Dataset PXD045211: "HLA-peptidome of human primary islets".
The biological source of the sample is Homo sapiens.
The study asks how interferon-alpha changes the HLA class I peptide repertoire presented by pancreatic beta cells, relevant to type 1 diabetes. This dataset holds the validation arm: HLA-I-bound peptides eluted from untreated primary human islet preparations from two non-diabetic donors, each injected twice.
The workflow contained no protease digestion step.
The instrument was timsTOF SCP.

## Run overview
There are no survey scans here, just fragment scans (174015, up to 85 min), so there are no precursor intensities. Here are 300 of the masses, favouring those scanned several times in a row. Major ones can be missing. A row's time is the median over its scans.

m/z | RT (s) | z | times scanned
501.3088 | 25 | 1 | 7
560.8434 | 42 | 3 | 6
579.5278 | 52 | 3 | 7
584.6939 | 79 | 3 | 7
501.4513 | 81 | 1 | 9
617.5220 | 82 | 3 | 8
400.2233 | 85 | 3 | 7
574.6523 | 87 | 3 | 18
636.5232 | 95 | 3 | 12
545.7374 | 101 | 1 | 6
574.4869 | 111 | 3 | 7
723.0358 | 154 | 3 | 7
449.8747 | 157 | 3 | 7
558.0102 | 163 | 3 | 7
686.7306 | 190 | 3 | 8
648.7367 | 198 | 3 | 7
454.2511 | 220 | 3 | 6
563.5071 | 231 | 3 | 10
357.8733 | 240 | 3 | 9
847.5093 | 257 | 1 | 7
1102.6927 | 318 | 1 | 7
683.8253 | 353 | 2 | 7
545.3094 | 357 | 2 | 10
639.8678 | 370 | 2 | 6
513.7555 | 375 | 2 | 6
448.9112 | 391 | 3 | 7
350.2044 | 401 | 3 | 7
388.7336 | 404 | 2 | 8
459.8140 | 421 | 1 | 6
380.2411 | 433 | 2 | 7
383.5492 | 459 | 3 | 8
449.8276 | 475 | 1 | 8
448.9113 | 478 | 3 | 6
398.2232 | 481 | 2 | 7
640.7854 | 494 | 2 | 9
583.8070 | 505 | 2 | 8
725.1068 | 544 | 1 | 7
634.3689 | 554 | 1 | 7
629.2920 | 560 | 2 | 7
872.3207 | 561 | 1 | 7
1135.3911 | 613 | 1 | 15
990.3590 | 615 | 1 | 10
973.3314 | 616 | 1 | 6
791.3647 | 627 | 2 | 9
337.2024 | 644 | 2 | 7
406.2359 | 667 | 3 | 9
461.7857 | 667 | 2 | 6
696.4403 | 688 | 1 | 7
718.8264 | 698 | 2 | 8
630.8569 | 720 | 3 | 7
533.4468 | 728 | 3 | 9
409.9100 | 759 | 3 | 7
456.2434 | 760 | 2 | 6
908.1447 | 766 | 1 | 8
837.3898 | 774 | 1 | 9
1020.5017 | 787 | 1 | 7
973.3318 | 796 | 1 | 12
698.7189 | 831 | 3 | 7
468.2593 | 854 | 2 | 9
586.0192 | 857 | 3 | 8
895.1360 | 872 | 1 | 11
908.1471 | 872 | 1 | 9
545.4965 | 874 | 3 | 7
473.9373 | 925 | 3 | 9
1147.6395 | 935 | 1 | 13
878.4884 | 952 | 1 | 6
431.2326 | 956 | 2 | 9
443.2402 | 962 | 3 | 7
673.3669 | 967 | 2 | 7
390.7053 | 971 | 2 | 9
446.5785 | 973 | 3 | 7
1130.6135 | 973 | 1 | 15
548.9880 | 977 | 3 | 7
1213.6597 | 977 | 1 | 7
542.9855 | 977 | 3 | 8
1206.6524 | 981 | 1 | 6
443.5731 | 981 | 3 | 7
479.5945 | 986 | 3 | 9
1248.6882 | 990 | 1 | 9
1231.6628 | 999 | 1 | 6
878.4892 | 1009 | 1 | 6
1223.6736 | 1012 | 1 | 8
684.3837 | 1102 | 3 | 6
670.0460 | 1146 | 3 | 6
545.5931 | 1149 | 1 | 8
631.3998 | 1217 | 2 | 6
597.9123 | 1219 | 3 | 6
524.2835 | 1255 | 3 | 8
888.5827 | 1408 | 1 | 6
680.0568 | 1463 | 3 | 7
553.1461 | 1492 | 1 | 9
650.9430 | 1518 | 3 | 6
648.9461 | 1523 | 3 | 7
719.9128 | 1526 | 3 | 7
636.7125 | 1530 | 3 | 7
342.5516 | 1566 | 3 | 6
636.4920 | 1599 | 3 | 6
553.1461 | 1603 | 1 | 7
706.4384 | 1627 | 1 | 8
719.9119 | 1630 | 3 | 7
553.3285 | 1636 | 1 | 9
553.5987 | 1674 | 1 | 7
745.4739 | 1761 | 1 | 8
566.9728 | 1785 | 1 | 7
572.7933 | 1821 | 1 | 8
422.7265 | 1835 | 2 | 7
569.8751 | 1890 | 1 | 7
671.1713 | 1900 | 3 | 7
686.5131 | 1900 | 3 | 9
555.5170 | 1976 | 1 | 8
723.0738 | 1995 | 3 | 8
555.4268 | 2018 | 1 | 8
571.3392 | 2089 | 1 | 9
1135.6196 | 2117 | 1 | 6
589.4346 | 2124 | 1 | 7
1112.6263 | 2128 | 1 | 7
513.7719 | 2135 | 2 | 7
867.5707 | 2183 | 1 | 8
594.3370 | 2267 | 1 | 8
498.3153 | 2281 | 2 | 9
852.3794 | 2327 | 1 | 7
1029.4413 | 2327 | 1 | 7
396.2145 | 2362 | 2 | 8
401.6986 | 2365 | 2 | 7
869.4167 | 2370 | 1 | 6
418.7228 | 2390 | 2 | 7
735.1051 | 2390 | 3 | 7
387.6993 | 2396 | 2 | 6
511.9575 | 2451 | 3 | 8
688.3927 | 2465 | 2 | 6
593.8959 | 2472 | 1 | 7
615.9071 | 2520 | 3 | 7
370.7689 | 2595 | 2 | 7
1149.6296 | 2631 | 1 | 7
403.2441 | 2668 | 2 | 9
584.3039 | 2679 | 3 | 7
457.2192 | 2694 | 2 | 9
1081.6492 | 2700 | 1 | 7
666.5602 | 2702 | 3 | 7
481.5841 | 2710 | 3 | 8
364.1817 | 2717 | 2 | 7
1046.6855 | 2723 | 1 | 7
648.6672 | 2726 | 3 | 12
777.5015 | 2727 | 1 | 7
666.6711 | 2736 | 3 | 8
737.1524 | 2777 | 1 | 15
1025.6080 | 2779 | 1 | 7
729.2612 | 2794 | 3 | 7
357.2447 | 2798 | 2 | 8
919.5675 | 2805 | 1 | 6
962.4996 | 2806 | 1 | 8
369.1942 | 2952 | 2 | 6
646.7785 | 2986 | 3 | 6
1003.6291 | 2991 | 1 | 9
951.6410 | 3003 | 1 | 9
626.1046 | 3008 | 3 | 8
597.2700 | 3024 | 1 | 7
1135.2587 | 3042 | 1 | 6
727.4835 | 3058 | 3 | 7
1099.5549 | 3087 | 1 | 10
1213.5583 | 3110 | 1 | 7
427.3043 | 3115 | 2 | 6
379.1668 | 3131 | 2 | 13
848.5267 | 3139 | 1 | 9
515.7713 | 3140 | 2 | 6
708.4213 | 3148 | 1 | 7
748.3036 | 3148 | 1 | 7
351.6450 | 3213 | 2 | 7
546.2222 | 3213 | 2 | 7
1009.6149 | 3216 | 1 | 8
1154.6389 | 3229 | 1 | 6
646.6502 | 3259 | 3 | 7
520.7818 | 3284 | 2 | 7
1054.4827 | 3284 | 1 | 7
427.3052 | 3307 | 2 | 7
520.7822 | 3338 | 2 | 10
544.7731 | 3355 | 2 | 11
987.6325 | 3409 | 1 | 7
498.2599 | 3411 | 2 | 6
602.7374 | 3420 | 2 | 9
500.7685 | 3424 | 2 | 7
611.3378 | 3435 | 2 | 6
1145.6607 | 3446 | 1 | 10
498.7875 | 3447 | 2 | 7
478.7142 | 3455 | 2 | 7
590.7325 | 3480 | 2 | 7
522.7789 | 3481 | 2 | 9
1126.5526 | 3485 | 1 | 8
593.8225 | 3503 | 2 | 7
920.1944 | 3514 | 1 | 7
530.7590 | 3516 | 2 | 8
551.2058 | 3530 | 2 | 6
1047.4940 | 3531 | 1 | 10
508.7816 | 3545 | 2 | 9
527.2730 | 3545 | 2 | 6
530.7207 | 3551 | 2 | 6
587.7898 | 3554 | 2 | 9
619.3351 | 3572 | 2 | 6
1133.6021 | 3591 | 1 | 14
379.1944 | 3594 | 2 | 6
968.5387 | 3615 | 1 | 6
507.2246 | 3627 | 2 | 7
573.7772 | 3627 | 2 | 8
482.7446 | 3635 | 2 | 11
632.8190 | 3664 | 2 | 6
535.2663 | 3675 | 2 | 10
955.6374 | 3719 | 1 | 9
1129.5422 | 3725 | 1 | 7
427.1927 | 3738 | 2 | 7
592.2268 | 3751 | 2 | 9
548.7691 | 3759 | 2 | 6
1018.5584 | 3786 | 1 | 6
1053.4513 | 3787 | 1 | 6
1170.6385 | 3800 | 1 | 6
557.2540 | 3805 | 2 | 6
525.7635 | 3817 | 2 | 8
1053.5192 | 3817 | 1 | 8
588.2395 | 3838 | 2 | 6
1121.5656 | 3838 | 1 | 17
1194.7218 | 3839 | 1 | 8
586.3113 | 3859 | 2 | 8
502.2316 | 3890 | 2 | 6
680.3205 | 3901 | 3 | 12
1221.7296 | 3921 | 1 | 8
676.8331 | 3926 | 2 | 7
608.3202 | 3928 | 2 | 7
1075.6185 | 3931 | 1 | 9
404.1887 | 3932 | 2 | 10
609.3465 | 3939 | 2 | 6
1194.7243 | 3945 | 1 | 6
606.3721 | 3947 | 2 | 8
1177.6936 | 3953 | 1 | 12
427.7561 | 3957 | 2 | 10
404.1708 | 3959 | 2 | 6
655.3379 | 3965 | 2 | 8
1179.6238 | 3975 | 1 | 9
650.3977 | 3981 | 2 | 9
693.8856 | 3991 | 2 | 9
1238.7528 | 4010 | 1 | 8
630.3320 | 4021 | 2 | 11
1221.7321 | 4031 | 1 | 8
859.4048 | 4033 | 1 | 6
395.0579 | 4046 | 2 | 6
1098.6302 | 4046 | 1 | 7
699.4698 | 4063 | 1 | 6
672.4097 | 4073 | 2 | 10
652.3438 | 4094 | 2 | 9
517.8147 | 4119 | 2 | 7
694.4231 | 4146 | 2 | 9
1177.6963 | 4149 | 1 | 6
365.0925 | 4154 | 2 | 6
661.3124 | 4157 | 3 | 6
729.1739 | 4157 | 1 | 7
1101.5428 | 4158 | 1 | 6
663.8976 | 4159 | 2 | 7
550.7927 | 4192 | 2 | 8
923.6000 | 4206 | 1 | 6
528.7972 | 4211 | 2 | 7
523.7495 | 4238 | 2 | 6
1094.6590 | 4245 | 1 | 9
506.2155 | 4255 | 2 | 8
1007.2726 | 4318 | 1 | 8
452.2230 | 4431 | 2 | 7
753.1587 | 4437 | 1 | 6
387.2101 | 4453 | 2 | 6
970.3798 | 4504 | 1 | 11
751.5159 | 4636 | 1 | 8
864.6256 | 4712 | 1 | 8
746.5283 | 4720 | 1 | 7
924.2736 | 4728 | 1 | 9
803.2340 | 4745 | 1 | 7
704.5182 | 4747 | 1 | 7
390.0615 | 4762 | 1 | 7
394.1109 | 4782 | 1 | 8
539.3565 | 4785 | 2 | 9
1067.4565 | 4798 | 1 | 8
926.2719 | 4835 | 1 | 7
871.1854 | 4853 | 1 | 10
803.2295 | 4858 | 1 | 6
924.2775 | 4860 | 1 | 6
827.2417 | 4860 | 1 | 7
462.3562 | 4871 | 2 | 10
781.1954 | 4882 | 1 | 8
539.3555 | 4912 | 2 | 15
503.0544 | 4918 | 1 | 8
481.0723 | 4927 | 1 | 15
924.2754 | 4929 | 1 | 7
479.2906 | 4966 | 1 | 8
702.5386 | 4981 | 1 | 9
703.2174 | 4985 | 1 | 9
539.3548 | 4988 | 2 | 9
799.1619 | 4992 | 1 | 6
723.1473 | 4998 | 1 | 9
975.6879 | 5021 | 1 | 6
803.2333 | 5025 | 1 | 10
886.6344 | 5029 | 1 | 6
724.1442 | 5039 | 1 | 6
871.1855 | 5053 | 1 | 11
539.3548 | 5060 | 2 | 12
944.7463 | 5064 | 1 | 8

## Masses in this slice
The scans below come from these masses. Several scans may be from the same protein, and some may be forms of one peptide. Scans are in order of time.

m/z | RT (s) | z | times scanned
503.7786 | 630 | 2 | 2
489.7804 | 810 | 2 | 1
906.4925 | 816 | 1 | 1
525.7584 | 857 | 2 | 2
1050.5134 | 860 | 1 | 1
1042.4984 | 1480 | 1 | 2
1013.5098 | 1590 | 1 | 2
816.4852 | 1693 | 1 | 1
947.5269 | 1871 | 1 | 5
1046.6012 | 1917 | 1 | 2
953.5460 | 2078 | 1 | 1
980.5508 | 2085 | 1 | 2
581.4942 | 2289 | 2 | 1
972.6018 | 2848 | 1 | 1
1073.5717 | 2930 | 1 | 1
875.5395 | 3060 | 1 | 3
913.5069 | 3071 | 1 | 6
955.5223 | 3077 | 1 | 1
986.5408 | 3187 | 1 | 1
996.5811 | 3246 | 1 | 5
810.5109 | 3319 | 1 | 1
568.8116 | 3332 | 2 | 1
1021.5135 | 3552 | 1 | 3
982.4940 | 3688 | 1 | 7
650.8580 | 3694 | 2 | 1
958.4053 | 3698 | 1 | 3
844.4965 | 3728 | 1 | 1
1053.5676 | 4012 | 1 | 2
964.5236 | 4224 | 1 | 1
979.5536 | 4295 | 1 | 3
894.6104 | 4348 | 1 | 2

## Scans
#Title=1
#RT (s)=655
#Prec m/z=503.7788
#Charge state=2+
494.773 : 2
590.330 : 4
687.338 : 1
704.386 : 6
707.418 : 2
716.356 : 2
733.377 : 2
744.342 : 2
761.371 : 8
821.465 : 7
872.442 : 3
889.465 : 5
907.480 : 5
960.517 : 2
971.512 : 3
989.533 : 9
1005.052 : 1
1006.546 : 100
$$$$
Best candidate: GQNGRTFKV
Chance of being right: 98%
Marked peaks:
494.773: prec-H2O^2+
707.418: y6
733.377: a7
744.342: b7-NH3
761.371: b7
821.465: y7
872.442: b8-NH3
889.465: b8
1006.546: prec

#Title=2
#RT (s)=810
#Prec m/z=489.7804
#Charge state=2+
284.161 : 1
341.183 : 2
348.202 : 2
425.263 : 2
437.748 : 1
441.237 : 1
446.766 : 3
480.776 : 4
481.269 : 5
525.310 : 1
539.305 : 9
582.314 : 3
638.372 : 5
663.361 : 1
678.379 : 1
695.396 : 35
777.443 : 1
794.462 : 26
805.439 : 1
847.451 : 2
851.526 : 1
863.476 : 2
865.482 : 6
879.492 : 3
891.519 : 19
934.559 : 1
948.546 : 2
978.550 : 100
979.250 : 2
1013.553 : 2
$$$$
Best candidate: SPVGVNHRL
Chance of being right: 99%
Marked peaks:
284.161: b3
341.183: b4
348.202: y6^2+
425.263: y3
437.748: y8-NH3^2+
480.776: prec-H2O^2+
481.269: prec-NH3^2+
539.305: y4
638.372: y5
695.396: y6
777.443: y7-NH3
794.462: y7
847.451: b8
891.519: y8
978.550: prec

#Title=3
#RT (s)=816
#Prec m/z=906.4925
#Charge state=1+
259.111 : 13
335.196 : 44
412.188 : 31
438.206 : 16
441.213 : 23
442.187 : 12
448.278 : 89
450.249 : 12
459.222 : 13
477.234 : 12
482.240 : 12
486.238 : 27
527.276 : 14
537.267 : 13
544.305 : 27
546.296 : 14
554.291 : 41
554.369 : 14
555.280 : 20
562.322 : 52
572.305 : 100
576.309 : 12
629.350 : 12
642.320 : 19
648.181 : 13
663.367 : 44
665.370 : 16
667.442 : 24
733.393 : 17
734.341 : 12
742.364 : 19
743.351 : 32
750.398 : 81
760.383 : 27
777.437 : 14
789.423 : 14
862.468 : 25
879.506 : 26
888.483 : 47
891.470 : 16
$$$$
Best candidate: GVSTNISTK
Chance of being right: 99%
Marked peaks:
335.196: y3
441.213: b5-H2O
442.187: b5-NH3
448.278: y4
459.222: b5
544.305: y5-H2O
554.291: b6-H2O
555.280: b6-NH3
562.322: y5
572.305: b6
642.320: b7-NH3
663.367: y6
742.364: b8-H2O
743.351: b8-NH3
750.398: y7
760.383: b8
888.483: prec-H2O

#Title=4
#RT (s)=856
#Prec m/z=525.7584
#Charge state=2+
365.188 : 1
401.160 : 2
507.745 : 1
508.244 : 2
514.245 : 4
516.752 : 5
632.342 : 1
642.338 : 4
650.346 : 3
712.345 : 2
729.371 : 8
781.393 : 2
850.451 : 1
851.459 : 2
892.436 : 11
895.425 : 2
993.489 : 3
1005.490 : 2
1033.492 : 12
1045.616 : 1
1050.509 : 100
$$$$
Best candidate: GTYSKIMNH
Chance of being right: 99%
Marked peaks:
365.188: y6^2+
401.160: y3
514.245: y4
516.752: prec-H2O^2+
632.342: b6-H2O
642.338: y5
650.346: b6
712.345: y6-NH3
729.371: y6
781.393: b7
892.436: y7
895.425: b8
993.489: y8
1050.509: prec

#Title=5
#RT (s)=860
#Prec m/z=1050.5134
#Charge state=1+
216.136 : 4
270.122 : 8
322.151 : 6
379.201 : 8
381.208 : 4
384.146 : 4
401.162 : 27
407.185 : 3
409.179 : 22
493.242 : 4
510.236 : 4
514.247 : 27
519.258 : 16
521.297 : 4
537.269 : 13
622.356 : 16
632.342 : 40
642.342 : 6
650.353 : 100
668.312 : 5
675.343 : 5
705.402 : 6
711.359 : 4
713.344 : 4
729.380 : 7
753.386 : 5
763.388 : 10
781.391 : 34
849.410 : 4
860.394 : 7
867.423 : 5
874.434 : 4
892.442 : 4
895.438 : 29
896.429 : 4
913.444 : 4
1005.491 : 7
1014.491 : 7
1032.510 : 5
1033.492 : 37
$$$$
The same neutral mass as scan 4, at another charge and at about the same time. Shared peaks include scan 4's b6, b7, b8, y3, y4, y5, y6 and y7.
Best candidate: GTYSKIMNH
Chance of being right: 99%
Marked peaks:
216.136: int SK
270.122: y2
379.201: int YSK
401.162: y3
409.179: b4
514.247: y4
519.258: b5-H2O
537.269: b5
622.356: a6
632.342: b6-H2O
642.342: y5
650.353: b6
711.359: y6-H2O
729.380: y6
763.388: b7-H2O
781.391: b7
874.434: y7-H2O
892.442: y7
895.438: b8
896.429: b8 13C
1032.510: prec-H2O
1033.492: prec-NH3

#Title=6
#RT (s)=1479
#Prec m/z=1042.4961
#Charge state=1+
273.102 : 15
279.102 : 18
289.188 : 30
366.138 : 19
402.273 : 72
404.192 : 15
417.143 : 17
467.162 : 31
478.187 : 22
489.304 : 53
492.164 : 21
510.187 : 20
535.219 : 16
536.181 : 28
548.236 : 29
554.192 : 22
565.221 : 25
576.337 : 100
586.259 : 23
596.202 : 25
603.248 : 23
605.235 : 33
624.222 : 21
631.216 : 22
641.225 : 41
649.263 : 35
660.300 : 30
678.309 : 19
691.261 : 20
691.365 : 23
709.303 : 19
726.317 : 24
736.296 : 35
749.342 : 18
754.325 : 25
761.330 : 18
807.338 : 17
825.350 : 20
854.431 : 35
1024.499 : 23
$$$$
Best candidate: GMYDSSLAAK
Chance of being right: 99%
Marked peaks:
279.102: int YD
289.188: y3
402.273: y4
467.162: b4
489.304: y5
536.181: b5-H2O
554.192: b5
576.337: y6
641.225: b6
691.365: y7
736.296: b7-H2O
807.338: b8-H2O
825.350: b8
854.431: y8

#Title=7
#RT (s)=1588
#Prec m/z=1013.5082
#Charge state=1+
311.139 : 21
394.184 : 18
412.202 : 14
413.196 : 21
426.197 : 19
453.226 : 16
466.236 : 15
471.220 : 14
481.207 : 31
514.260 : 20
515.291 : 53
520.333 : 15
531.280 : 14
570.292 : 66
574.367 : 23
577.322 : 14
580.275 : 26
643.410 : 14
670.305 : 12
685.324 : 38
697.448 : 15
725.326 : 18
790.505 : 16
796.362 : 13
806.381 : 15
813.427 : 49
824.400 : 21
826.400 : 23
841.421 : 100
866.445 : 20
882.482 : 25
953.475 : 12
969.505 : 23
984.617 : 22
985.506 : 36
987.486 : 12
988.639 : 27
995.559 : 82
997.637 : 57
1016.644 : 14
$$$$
Best candidate: FYTSVSRPG
Chance of being right: 99%
Marked peaks:
311.139: b2
481.207: b4-H2O
515.291: y5
580.275: b5-H2O
685.324: b6
813.427: a7
824.400: b7-NH3
841.421: b7
866.445: y8

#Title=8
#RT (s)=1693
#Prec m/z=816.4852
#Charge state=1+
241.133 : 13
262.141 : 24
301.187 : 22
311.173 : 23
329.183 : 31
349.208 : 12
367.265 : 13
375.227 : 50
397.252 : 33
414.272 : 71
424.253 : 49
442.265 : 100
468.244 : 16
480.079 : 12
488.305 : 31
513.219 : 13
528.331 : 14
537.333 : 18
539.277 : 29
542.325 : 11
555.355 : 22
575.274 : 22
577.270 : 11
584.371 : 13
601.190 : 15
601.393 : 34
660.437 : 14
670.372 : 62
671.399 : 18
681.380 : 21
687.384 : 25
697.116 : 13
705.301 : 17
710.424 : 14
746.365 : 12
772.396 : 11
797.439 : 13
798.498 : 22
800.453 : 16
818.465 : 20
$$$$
Best candidate: AGSLLLDK
Chance of being right: 85%
Marked peaks:
262.141: y2
301.187: a4
311.173: b4-H2O
329.183: b4
375.227: y3
414.272: a5
424.253: b5-H2O
442.265: b5
488.305: y4
537.333: b6-H2O
555.355: b6
584.371: y5-NH3
601.393: y5
670.372: b7
671.399: y6-NH3
798.498: prec-H2O

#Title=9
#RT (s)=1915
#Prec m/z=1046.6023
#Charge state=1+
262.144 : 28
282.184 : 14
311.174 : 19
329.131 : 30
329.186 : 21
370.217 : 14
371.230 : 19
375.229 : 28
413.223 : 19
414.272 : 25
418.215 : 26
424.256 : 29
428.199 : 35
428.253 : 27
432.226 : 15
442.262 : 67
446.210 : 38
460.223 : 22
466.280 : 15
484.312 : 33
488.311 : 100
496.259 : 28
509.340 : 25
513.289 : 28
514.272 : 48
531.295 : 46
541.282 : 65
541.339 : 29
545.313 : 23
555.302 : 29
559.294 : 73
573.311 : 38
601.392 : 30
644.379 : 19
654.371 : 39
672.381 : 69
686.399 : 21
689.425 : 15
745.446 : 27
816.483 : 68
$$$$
Relative to scan 8, the neutral mass is about 230.12 Da heavier. Shared peaks include that scan's y2, y3, y4 and y5. Shifted by that mass: scan 8's b4 to 559.294 (b6 here), b5 to 672.381 (b7 here).
Best candidate: VMAGSLLLDK
Chance of being right: 99%
Marked peaks:
262.144: y2
329.186: int AGSL
371.230: int GSLL
375.229: y3
418.215: a5
428.199: b5-H2O
446.210: b5
488.311: y4
531.295: a6
541.282: b6-H2O
559.294: b6
601.392: y5
644.379: a7
654.371: b7-H2O
672.381: b7
745.446: y7
816.483: y8

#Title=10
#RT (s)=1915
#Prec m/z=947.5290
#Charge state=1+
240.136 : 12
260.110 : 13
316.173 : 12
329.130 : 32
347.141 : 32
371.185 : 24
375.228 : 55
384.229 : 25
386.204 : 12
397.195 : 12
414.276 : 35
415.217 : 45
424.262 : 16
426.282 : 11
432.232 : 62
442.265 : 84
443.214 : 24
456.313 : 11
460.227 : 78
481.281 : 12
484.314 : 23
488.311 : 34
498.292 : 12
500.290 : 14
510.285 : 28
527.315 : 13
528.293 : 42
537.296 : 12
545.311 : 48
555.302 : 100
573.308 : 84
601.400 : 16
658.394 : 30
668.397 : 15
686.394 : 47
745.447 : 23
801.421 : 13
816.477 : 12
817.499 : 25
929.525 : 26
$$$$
Relative to scan 9, this peptide measures about 99.07 Da lighter. Shared peaks include that scan's y3, y4, y5, y7 and y8. Moved by the same mass: that scan's b5 to 347.141 (b4 here), b6 to 460.227 (b5 here), b7 to 573.308 (b6 here).
Best candidate: MAGSLLLDK
Chance of being right: 98%
Marked peaks:
260.110: b3
329.130: b4-H2O
347.141: b4
375.228: y3
432.232: a5
460.227: b5
488.311: y4
545.311: a6
555.302: b6-H2O
573.308: b6
601.400: y5
658.394: a7
668.397: b7-H2O
686.394: b7
745.447: y7
801.421: b8
816.477: y8
929.525: prec-H2O

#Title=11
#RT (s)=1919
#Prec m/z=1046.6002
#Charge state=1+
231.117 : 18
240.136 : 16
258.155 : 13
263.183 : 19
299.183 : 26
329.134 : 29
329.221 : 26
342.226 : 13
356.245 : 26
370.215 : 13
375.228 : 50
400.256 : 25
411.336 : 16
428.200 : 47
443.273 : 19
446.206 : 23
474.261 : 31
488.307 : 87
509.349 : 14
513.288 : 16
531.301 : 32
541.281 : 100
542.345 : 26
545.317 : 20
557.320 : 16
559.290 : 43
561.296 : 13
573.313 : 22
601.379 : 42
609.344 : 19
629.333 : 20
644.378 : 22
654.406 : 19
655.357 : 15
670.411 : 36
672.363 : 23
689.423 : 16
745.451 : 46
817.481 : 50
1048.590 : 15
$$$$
The same precursor as scan 9 and at about the same time. Recurring here: scan 9's b5, b6, y3, y4, y5 and y7.
Best candidate: VMAGSLLLDK
Chance of being right: 99%
Marked peaks:
231.117: b2
375.228: y3
428.200: b5-H2O
446.206: b5
488.307: y4
531.301: a6
541.281: b6-H2O
559.290: b6
601.379: y5
644.378: a7
670.411: y6-H2O
672.363: b7
745.451: y7

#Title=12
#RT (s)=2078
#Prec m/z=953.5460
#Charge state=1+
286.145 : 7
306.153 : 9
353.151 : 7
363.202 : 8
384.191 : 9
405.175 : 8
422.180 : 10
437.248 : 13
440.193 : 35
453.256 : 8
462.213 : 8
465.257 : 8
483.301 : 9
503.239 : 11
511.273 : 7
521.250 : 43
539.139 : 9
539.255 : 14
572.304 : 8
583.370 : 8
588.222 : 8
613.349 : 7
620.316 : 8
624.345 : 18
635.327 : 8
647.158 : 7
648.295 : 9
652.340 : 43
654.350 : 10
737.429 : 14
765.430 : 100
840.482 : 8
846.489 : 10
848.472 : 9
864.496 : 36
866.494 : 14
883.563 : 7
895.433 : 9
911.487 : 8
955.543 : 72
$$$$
Best candidate: SQHSVLLVA
Chance of being right: 99%
Marked peaks:
353.151: b3
422.180: b4-H2O
437.248: int HSVL
440.193: b4
521.250: b5-H2O
539.255: b5
583.370: y6-H2O
624.345: a6
635.327: b6-NH3
652.340: b6
737.429: a7
765.430: b7
846.489: b8-H2O
848.472: y8-H2O
864.496: b8
866.494: y8

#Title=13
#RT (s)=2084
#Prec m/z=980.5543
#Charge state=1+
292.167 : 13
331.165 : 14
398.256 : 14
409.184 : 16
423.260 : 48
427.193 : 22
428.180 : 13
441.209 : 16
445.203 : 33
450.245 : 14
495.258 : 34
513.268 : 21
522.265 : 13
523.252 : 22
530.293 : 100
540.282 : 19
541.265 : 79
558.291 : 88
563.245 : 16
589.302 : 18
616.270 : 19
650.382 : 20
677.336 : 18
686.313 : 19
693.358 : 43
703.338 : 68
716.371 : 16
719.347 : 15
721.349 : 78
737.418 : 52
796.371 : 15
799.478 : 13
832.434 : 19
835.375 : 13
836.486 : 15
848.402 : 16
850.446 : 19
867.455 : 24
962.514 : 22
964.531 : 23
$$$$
Best candidate: GSVSNIYKL
Chance of being right: 99%
Marked peaks:
292.167: int YK
331.165: b4
423.260: y3
427.193: b5-H2O
428.180: b5-NH3
445.203: b5
530.293: a6
540.282: b6-H2O
541.265: b6-NH3
558.291: b6
650.382: y5
693.358: a7
703.338: b7-H2O
721.349: b7
737.418: y6
836.486: y7

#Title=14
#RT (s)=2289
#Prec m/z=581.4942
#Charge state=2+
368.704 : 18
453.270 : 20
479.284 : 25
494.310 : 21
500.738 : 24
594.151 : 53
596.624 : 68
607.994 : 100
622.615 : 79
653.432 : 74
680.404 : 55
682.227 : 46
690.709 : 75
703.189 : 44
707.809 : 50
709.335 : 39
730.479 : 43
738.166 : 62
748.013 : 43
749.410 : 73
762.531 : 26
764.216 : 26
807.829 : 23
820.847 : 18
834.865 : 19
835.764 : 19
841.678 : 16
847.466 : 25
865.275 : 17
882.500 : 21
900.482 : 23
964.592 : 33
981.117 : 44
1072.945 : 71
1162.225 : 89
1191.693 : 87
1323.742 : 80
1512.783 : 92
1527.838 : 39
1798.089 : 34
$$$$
Best candidate: no confident match

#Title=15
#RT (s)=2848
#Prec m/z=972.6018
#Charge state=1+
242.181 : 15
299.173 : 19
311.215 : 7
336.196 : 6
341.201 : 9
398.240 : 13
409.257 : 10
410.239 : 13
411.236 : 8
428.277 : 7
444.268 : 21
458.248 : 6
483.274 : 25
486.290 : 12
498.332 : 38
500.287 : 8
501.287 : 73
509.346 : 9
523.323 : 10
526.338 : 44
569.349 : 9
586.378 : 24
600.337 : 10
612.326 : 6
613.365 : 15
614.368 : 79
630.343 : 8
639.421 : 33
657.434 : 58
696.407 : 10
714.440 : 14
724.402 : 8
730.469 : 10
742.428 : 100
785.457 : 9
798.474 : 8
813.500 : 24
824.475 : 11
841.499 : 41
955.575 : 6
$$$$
Best candidate: AMIKGLQVL
Chance of being right: 99%
Marked peaks:
299.173: int GLQ
398.240: int GLQV
444.268: b4
483.274: b5-H2O
501.287: b5
586.378: a6
614.368: b6
657.434: y6
714.440: a7
742.428: b7
813.500: a8
824.475: b8-NH3
841.499: b8
955.575: prec-NH3

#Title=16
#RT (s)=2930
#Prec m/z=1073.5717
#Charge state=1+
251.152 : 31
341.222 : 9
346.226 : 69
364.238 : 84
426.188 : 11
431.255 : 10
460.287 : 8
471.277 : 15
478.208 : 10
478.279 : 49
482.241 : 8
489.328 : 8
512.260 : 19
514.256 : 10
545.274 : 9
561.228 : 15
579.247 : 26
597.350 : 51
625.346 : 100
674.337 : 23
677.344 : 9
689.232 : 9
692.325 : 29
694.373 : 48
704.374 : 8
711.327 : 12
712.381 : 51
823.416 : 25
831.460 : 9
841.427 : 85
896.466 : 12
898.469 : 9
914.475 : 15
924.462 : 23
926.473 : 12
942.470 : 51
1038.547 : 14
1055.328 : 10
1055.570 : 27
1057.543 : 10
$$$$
Best candidate: HLINFSETL
Chance of being right: 99%
Marked peaks:
251.152: b2
341.222: int LIN
364.238: b3
478.279: b4
597.350: a5
625.346: b5
692.325: y6-H2O
694.373: b6-H2O
712.381: b6
823.416: y7
841.427: b7
914.475: a8
924.462: b8-H2O
942.470: b8
1055.570: prec-H2O

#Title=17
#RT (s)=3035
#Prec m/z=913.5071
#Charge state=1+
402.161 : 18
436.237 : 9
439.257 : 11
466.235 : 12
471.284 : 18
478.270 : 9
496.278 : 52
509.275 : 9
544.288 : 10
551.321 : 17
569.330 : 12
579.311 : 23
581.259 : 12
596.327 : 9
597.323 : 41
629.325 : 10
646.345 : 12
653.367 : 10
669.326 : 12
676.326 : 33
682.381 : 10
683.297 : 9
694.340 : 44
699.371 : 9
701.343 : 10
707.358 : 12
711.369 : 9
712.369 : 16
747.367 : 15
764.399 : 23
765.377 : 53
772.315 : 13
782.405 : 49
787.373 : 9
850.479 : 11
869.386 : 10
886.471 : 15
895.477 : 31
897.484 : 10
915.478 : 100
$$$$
Best candidate: GPILDTNAL
Chance of being right: 99%
Marked peaks:
402.161: int DTNA
439.257: int PILD
478.270: b5-H2O
496.278: b5
569.330: a6
579.311: b6-H2O
597.323: b6
646.345: y6
694.340: b7-NH3
711.369: b7
764.399: b8-H2O
765.377: b8-NH3
782.405: b8

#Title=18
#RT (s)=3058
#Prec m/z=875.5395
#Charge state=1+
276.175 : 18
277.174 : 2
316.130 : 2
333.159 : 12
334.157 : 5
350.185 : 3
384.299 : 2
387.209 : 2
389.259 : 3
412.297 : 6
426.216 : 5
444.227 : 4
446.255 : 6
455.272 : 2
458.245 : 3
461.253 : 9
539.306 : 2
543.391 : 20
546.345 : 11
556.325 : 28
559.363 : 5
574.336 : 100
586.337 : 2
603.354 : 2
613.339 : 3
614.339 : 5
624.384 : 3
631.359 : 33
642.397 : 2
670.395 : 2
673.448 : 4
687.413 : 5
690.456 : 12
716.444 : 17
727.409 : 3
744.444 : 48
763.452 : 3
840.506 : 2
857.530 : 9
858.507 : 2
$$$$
Best candidate: GQFKIGLI
Chance of being right: 98%
Marked peaks:
276.175: int FK
277.174: int FK 13C
333.159: b3
334.157: b3 13C
389.259: int FKI
412.297: int KIGL
444.227: b4-NH3
461.253: b4
543.391: y5
546.345: a5
556.325: b5-H2O
574.336: b5
613.339: b6-H2O
614.339: b6-NH3
631.359: b6
690.456: y6
716.444: a7
727.409: b7-NH3
744.444: b7
857.530: prec-H2O
858.507: prec-NH3

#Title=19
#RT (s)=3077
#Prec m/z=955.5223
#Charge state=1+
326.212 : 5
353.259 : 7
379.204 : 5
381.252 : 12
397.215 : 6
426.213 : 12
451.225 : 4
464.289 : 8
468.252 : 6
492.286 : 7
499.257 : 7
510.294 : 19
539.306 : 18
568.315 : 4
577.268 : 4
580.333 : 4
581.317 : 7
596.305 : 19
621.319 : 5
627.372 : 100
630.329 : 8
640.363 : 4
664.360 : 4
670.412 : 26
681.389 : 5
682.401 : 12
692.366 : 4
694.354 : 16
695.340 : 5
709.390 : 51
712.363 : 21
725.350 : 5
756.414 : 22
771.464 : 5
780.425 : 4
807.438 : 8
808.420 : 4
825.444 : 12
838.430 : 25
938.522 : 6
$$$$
Best candidate: AQEPLGLEV
Chance of being right: 99%
Marked peaks:
381.252: int PLGL
397.215: int EPLG
468.252: int QEPL
510.294: int PLGLE
568.315: a6
596.305: b6
627.372: y6
681.389: a7
692.366: b7-NH3
709.390: b7
756.414: y7
838.430: b8

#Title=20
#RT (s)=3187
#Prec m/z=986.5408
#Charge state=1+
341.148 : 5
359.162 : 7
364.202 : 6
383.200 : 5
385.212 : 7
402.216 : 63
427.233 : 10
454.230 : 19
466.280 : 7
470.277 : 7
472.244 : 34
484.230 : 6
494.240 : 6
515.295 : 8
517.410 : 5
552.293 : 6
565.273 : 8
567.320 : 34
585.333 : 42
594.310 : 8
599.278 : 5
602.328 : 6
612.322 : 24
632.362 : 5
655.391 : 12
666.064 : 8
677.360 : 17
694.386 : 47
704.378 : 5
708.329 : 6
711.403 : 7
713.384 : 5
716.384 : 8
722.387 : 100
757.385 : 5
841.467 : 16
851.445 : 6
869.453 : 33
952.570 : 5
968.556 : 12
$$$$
Best candidate: GLTEALHFV
Chance of being right: 99%
Marked peaks:
383.200: b4-H2O
402.216: y3
454.230: b5-H2O
472.244: b5
515.295: y4
567.320: b6-H2O
585.333: b6
694.386: a7
704.378: b7-H2O
722.387: b7
841.467: a8
851.445: b8-H2O
869.453: b8

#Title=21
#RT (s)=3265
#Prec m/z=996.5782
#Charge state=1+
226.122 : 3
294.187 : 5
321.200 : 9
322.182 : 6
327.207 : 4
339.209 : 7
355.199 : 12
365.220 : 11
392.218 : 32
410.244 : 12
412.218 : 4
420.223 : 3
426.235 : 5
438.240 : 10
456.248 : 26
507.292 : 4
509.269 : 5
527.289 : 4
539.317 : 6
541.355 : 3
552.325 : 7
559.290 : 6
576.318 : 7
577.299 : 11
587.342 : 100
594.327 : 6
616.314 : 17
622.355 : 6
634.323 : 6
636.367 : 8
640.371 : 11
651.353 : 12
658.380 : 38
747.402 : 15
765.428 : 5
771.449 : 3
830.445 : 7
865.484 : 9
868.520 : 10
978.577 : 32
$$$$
Best candidate: QPLAPSGLTL
Chance of being right: 99%
Marked peaks:
226.122: b2
339.209: b3
355.199: int PSGL
410.244: b4
456.248: int PSGLT
507.292: b5
576.318: b6-H2O
577.299: b6-NH3
587.342: y6
594.327: b6
634.323: b7-NH3
640.371: y7-H2O
651.353: b7
658.380: y7
747.402: b8-NH3
771.449: y8
865.484: b9
868.520: y9
978.577: prec-H2O

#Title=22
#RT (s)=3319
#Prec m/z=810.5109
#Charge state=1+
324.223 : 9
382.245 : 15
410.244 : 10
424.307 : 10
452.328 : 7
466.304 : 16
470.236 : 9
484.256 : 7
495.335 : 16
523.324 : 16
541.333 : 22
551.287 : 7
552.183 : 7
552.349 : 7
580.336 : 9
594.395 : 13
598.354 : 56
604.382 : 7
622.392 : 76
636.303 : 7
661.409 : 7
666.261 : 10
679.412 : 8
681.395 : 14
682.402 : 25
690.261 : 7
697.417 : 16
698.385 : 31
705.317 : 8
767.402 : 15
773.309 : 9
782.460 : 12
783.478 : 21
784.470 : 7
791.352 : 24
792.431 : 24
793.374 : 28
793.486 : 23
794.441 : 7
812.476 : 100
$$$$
Best candidate: LVGPVGVGL
Chance of being right: 98%
Marked peaks:
410.244: int PVGVG
466.304: b5
495.335: a6
523.324: b6
541.333: y6
594.395: a7
598.354: y7
604.382: b7-H2O
622.392: b7
661.409: b8-H2O
679.412: b8
697.417: y8
793.486: prec-NH3

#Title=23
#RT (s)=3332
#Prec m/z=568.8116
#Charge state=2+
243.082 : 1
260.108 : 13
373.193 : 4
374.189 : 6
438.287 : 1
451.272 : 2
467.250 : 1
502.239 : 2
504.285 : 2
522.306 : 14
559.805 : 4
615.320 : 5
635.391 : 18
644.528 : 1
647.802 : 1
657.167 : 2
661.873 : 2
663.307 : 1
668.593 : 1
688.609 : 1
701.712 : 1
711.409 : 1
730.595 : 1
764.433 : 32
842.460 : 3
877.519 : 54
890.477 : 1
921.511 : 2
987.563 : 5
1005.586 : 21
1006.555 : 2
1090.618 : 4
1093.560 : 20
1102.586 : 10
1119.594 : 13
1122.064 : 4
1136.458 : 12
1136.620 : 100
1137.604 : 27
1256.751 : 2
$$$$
Best candidate: MQIELARYI
Chance of being right: 99%
Marked peaks:
243.082: b2-NH3
260.108: b2
373.193: b3
451.272: y3
502.239: b4
522.306: y4
559.805: prec-H2O^2+
615.320: b5
635.391: y5
764.433: y6
842.460: b7
877.519: y7
987.563: y8-H2O
1005.586: y8
1136.620: prec

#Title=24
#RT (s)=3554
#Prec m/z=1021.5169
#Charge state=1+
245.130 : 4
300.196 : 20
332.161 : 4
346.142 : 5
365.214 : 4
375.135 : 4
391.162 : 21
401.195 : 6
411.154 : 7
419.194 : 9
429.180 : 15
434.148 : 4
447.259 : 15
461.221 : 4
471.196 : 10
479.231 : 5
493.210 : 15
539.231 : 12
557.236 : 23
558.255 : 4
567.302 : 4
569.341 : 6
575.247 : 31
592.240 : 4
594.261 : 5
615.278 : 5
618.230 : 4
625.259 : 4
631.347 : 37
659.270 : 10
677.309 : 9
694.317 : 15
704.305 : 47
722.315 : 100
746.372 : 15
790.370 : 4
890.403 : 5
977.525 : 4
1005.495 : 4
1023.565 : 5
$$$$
Best candidate: FQDPSFPAI
Chance of being right: 99%
Marked peaks:
245.130: int FP
300.196: y3
332.161: int PSF
391.162: b3
447.259: y4
557.236: b5-H2O
575.247: b5
631.347: y6
694.317: a6
704.305: b6-H2O
722.315: b6
746.372: y7
890.403: b8

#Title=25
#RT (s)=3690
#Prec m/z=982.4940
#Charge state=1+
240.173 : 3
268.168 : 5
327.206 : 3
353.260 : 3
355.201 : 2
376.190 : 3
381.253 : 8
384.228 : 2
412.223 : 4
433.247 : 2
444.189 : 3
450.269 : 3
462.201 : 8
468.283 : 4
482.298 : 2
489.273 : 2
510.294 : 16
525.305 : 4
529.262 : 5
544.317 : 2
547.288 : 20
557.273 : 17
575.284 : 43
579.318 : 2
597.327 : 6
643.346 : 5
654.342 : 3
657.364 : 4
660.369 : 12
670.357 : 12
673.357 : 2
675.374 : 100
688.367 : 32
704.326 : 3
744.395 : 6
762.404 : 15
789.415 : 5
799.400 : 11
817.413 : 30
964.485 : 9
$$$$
Best candidate: YGSPGILEF
Chance of being right: 99%
Marked peaks:
268.168: int PGI
355.201: int SPGI
381.253: int PGIL
444.189: b5-H2O
462.201: b5
510.294: int PGILE
547.288: a6
557.273: b6-H2O
575.284: b6
657.364: y6-H2O
660.369: a7
670.357: b7-H2O
675.374: y6
688.367: b7
744.395: y7-H2O
762.404: y7
789.415: a8
799.400: b8-H2O
817.413: b8
964.485: prec-H2O

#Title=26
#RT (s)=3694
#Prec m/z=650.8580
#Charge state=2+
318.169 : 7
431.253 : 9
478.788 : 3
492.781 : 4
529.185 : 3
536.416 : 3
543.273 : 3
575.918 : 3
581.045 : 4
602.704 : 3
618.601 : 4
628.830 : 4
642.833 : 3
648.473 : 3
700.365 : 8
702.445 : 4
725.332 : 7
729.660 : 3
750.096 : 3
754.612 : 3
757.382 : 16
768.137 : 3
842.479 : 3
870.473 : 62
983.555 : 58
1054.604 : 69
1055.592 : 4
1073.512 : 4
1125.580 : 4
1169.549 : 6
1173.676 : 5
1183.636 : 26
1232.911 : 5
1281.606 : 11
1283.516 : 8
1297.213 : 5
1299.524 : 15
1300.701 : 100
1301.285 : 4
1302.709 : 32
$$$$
Best candidate: unknown

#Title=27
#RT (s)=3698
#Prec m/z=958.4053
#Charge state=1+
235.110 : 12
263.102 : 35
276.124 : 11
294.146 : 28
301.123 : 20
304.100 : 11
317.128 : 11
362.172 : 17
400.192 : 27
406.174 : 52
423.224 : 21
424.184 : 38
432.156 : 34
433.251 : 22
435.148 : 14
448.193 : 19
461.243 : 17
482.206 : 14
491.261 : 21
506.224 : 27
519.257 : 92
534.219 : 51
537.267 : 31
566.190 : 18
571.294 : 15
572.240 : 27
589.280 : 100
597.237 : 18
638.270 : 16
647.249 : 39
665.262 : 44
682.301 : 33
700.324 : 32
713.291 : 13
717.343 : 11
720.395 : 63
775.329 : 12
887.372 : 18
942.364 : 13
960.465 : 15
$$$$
Best candidate: DFVDGMQF
Chance of being right: 95%
Marked peaks:
235.110: a2
263.102: b2
294.146: y2
304.100: int DGM
317.128: int GMQ
362.172: b3
432.156: int DGMQ
482.206: y4
506.224: a5
534.219: b5
597.237: y5
647.249: b6-H2O
665.262: b6

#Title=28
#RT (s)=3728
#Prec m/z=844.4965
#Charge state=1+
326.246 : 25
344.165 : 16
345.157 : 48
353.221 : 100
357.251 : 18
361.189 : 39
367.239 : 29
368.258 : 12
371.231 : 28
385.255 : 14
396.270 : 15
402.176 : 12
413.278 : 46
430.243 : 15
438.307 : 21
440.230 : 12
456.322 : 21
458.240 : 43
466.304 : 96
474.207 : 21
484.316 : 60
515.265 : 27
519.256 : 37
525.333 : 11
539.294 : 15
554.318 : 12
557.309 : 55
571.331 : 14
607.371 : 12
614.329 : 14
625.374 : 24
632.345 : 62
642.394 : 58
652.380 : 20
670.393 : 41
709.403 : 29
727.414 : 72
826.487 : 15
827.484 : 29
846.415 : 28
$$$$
Best candidate: IVLSAWGV
Chance of being right: 99%
Marked peaks:
326.246: b3
345.157: int SAW
361.189: y3
371.231: int VLSA
402.176: int SAWG
413.278: b4
456.322: a5
458.240: int LSAW
466.304: b5-H2O
484.316: b5
519.256: y5
614.329: y6-H2O
632.345: y6
642.394: a6
652.380: b6-H2O
670.393: b6
709.403: b7-H2O
727.414: b7
826.487: prec-H2O

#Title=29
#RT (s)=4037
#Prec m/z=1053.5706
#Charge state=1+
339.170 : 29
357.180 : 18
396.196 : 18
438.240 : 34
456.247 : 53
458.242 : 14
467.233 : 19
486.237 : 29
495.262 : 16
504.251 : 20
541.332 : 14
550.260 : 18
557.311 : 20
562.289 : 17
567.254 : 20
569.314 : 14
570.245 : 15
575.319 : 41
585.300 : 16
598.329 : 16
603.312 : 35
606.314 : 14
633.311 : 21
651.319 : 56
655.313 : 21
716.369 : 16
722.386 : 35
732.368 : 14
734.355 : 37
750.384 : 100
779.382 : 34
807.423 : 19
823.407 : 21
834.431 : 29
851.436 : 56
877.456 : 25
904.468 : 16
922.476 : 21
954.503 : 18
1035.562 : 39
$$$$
Best candidate: VPSATFFTAL
Chance of being right: 95%
Marked peaks:
357.180: int PSAT
396.196: int TFF
438.240: b5-H2O
456.247: b5
467.233: int ATFF
504.251: int PSATF
575.319: a6
585.300: b6-H2O
598.329: y5
603.312: b6
651.319: int PSATFF
722.386: a7
732.368: b7-H2O
750.384: b7
851.436: b8
904.468: b9-H2O
922.476: b9
954.503: y9
1035.562: prec-H2O

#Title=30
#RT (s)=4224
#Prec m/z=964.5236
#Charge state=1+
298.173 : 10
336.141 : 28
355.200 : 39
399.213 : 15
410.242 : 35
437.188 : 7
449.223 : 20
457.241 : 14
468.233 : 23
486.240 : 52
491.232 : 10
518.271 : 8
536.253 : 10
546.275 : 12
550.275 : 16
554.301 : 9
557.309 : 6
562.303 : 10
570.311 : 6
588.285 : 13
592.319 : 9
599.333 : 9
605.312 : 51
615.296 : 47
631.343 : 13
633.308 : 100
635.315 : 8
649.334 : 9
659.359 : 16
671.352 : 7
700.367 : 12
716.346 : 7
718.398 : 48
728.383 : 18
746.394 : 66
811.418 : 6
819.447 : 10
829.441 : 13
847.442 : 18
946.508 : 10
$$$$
Best candidate: SPIGMFLTV
Chance of being right: 95%
Marked peaks:
336.141: int GMF
355.200: b4
399.213: int PIGM
449.223: int IGMF
468.233: b5-H2O
486.240: b5
546.275: int PIGMF
592.319: y5-H2O
605.312: a6
615.296: b6-H2O
633.308: b6
649.334: y6-H2O
659.359: int PIGMFL
718.398: a7
728.383: b7-H2O
746.394: b7
819.447: a8
847.442: b8
946.508: prec-H2O

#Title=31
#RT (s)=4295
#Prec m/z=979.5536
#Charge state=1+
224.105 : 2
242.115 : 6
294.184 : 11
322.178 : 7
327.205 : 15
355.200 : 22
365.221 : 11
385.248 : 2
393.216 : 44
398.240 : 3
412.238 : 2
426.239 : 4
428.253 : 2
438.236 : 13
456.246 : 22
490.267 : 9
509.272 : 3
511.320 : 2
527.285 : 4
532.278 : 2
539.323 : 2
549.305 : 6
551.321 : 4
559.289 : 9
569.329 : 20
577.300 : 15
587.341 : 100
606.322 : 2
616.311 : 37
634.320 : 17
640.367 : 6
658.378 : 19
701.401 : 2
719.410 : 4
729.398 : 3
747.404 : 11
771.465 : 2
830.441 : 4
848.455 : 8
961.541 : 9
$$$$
Relative to scan 21, the neutral mass is about 17.02 Da lighter. Shared peaks include scan 21's y6, y7 and y8. Shifted by that mass: scan 21's b3 to 322.178, b4 to 393.216, b5 to 490.267, b6 to 577.300, b7 to 634.320.
Best candidate: [Gln->pyro-Glu]-QPLAPSGLTL
Chance of being right: 99%
Marked peaks:
224.105: int PSG-H2O
242.115: int PSG
294.184: a3
322.178: b3
355.200: int PSGL
365.221: a4
385.248: y4-H2O
393.216: b4
456.246: int PSGLT
490.267: b5
549.305: a6
559.289: b6-H2O
569.329: y6-H2O
577.300: b6
587.341: y6
606.322: a7
616.311: b7-H2O
634.320: b7
640.367: y7-H2O
658.378: y7
719.410: a8
729.398: b8-H2O
747.404: b8
771.465: y8
830.441: b9-H2O
848.455: b9
961.541: prec-H2O

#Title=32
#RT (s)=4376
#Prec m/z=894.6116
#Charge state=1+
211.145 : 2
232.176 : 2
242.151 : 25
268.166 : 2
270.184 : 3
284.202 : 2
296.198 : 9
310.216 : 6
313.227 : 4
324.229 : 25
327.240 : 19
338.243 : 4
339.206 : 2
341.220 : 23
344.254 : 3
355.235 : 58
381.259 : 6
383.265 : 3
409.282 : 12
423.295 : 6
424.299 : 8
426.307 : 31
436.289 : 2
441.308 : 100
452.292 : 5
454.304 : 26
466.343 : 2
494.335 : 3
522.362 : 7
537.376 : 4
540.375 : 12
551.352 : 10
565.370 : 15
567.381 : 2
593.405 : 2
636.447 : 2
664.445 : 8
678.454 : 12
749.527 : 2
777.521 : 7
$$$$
Best candidate: GLALVPILV
Chance of being right: 99%
Marked peaks:
211.145: int PI
242.151: b3
284.202: int ALV
310.216: int LVP
324.229: int PIL
327.240: a4
344.254: y3
355.235: b4
423.295: y4-H2O
426.307: a5
436.289: b5-H2O
441.308: y4
454.304: b5
540.375: y5
551.352: b6
636.447: a7
664.445: b7
749.527: a8
777.521: b8

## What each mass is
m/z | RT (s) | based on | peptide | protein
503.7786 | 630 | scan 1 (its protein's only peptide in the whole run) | GQNGRTFKV | TNK1 (rests on one peptide)
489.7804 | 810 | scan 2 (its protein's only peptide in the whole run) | SPVGVNHRL | TIMM17A (rests on one peptide)
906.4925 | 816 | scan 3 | GVSTNISTK | NUP98
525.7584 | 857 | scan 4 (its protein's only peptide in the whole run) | GTYSKIMNH | ROCK1 (rests on one peptide)
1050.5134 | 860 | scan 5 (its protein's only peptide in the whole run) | GTYSKIMNH | ROCK1 (rests on one peptide)
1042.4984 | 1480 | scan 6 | GMYDSSLAAK | ACOX3
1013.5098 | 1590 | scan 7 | FYTSVSRPG | HLA-B
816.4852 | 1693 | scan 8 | AGSLLLDK | CYFIP1
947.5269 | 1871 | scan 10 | MAGSLLLDK | CYFIP1
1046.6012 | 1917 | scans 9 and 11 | VMAGSLLLDK | CYFIP1
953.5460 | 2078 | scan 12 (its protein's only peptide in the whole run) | SQHSVLLVA | UEVLD (rests on one peptide)
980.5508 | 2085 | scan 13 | GSVSNIYKL | CYFIP1
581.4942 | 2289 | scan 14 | unknown | -
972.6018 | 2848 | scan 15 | AMIKGLQVL | CYFIP1 (or a close relative)
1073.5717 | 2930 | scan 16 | HLINFSETL | CYFIP1
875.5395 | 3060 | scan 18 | GQFKIGLI | VPS29
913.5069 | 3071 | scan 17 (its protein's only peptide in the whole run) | GPILDTNAL | PPP2R1B (rests on one peptide)
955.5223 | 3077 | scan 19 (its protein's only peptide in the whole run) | AQEPLGLEV | NOP53 (rests on one peptide)
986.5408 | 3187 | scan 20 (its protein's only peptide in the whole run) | GLTEALHFV | CENPB (rests on one peptide)
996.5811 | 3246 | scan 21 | QPLAPSGLTL | RHBDD2
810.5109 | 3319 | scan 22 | LVGPVGVGL | MPP7
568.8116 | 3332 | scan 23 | MQIELARYI | CYFIP1 (or a close relative)
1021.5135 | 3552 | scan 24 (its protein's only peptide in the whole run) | FQDPSFPAI | CAPN2 (rests on one peptide)
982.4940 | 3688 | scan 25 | YGSPGILEF | CYFIP1 (or a close relative)
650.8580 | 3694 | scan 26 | unknown | -
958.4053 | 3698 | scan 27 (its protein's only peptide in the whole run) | DFVDGMQF | CTSE (rests on one peptide)
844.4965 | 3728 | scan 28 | IVLSAWGV | RNASEK
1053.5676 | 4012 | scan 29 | VPSATFFTAL | RHBDD2
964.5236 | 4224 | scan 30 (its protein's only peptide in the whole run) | SPIGMFLTV | DDHD2 (rests on one peptide)
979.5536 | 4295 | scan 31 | [Gln->pyro-Glu]-QPLAPSGLTL | RHBDD2
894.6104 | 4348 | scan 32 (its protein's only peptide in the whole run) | GLALVPILV | TMEM43 (rests on one peptide)

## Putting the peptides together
- Scans 8, 9, 10, 11, 13, 15, 16, 23 and 25: 8 peptides of Cytoplasmic FMR1-interacting protein 1 (CYFIP1, Q7L576). These scans cover residues 276-284, 311-319, 456-464, 604-612, 716-725 and 967-975 of its 1253 residues. 3 of the peptides could also come from a close relative.
- Scans 21, 29 and 31: 2 peptides of Rhomboid domain-containing protein 2 (RHBDD2, Q6NTF9). These scans cover residues 17-26 and 41-50 of its 364 residues.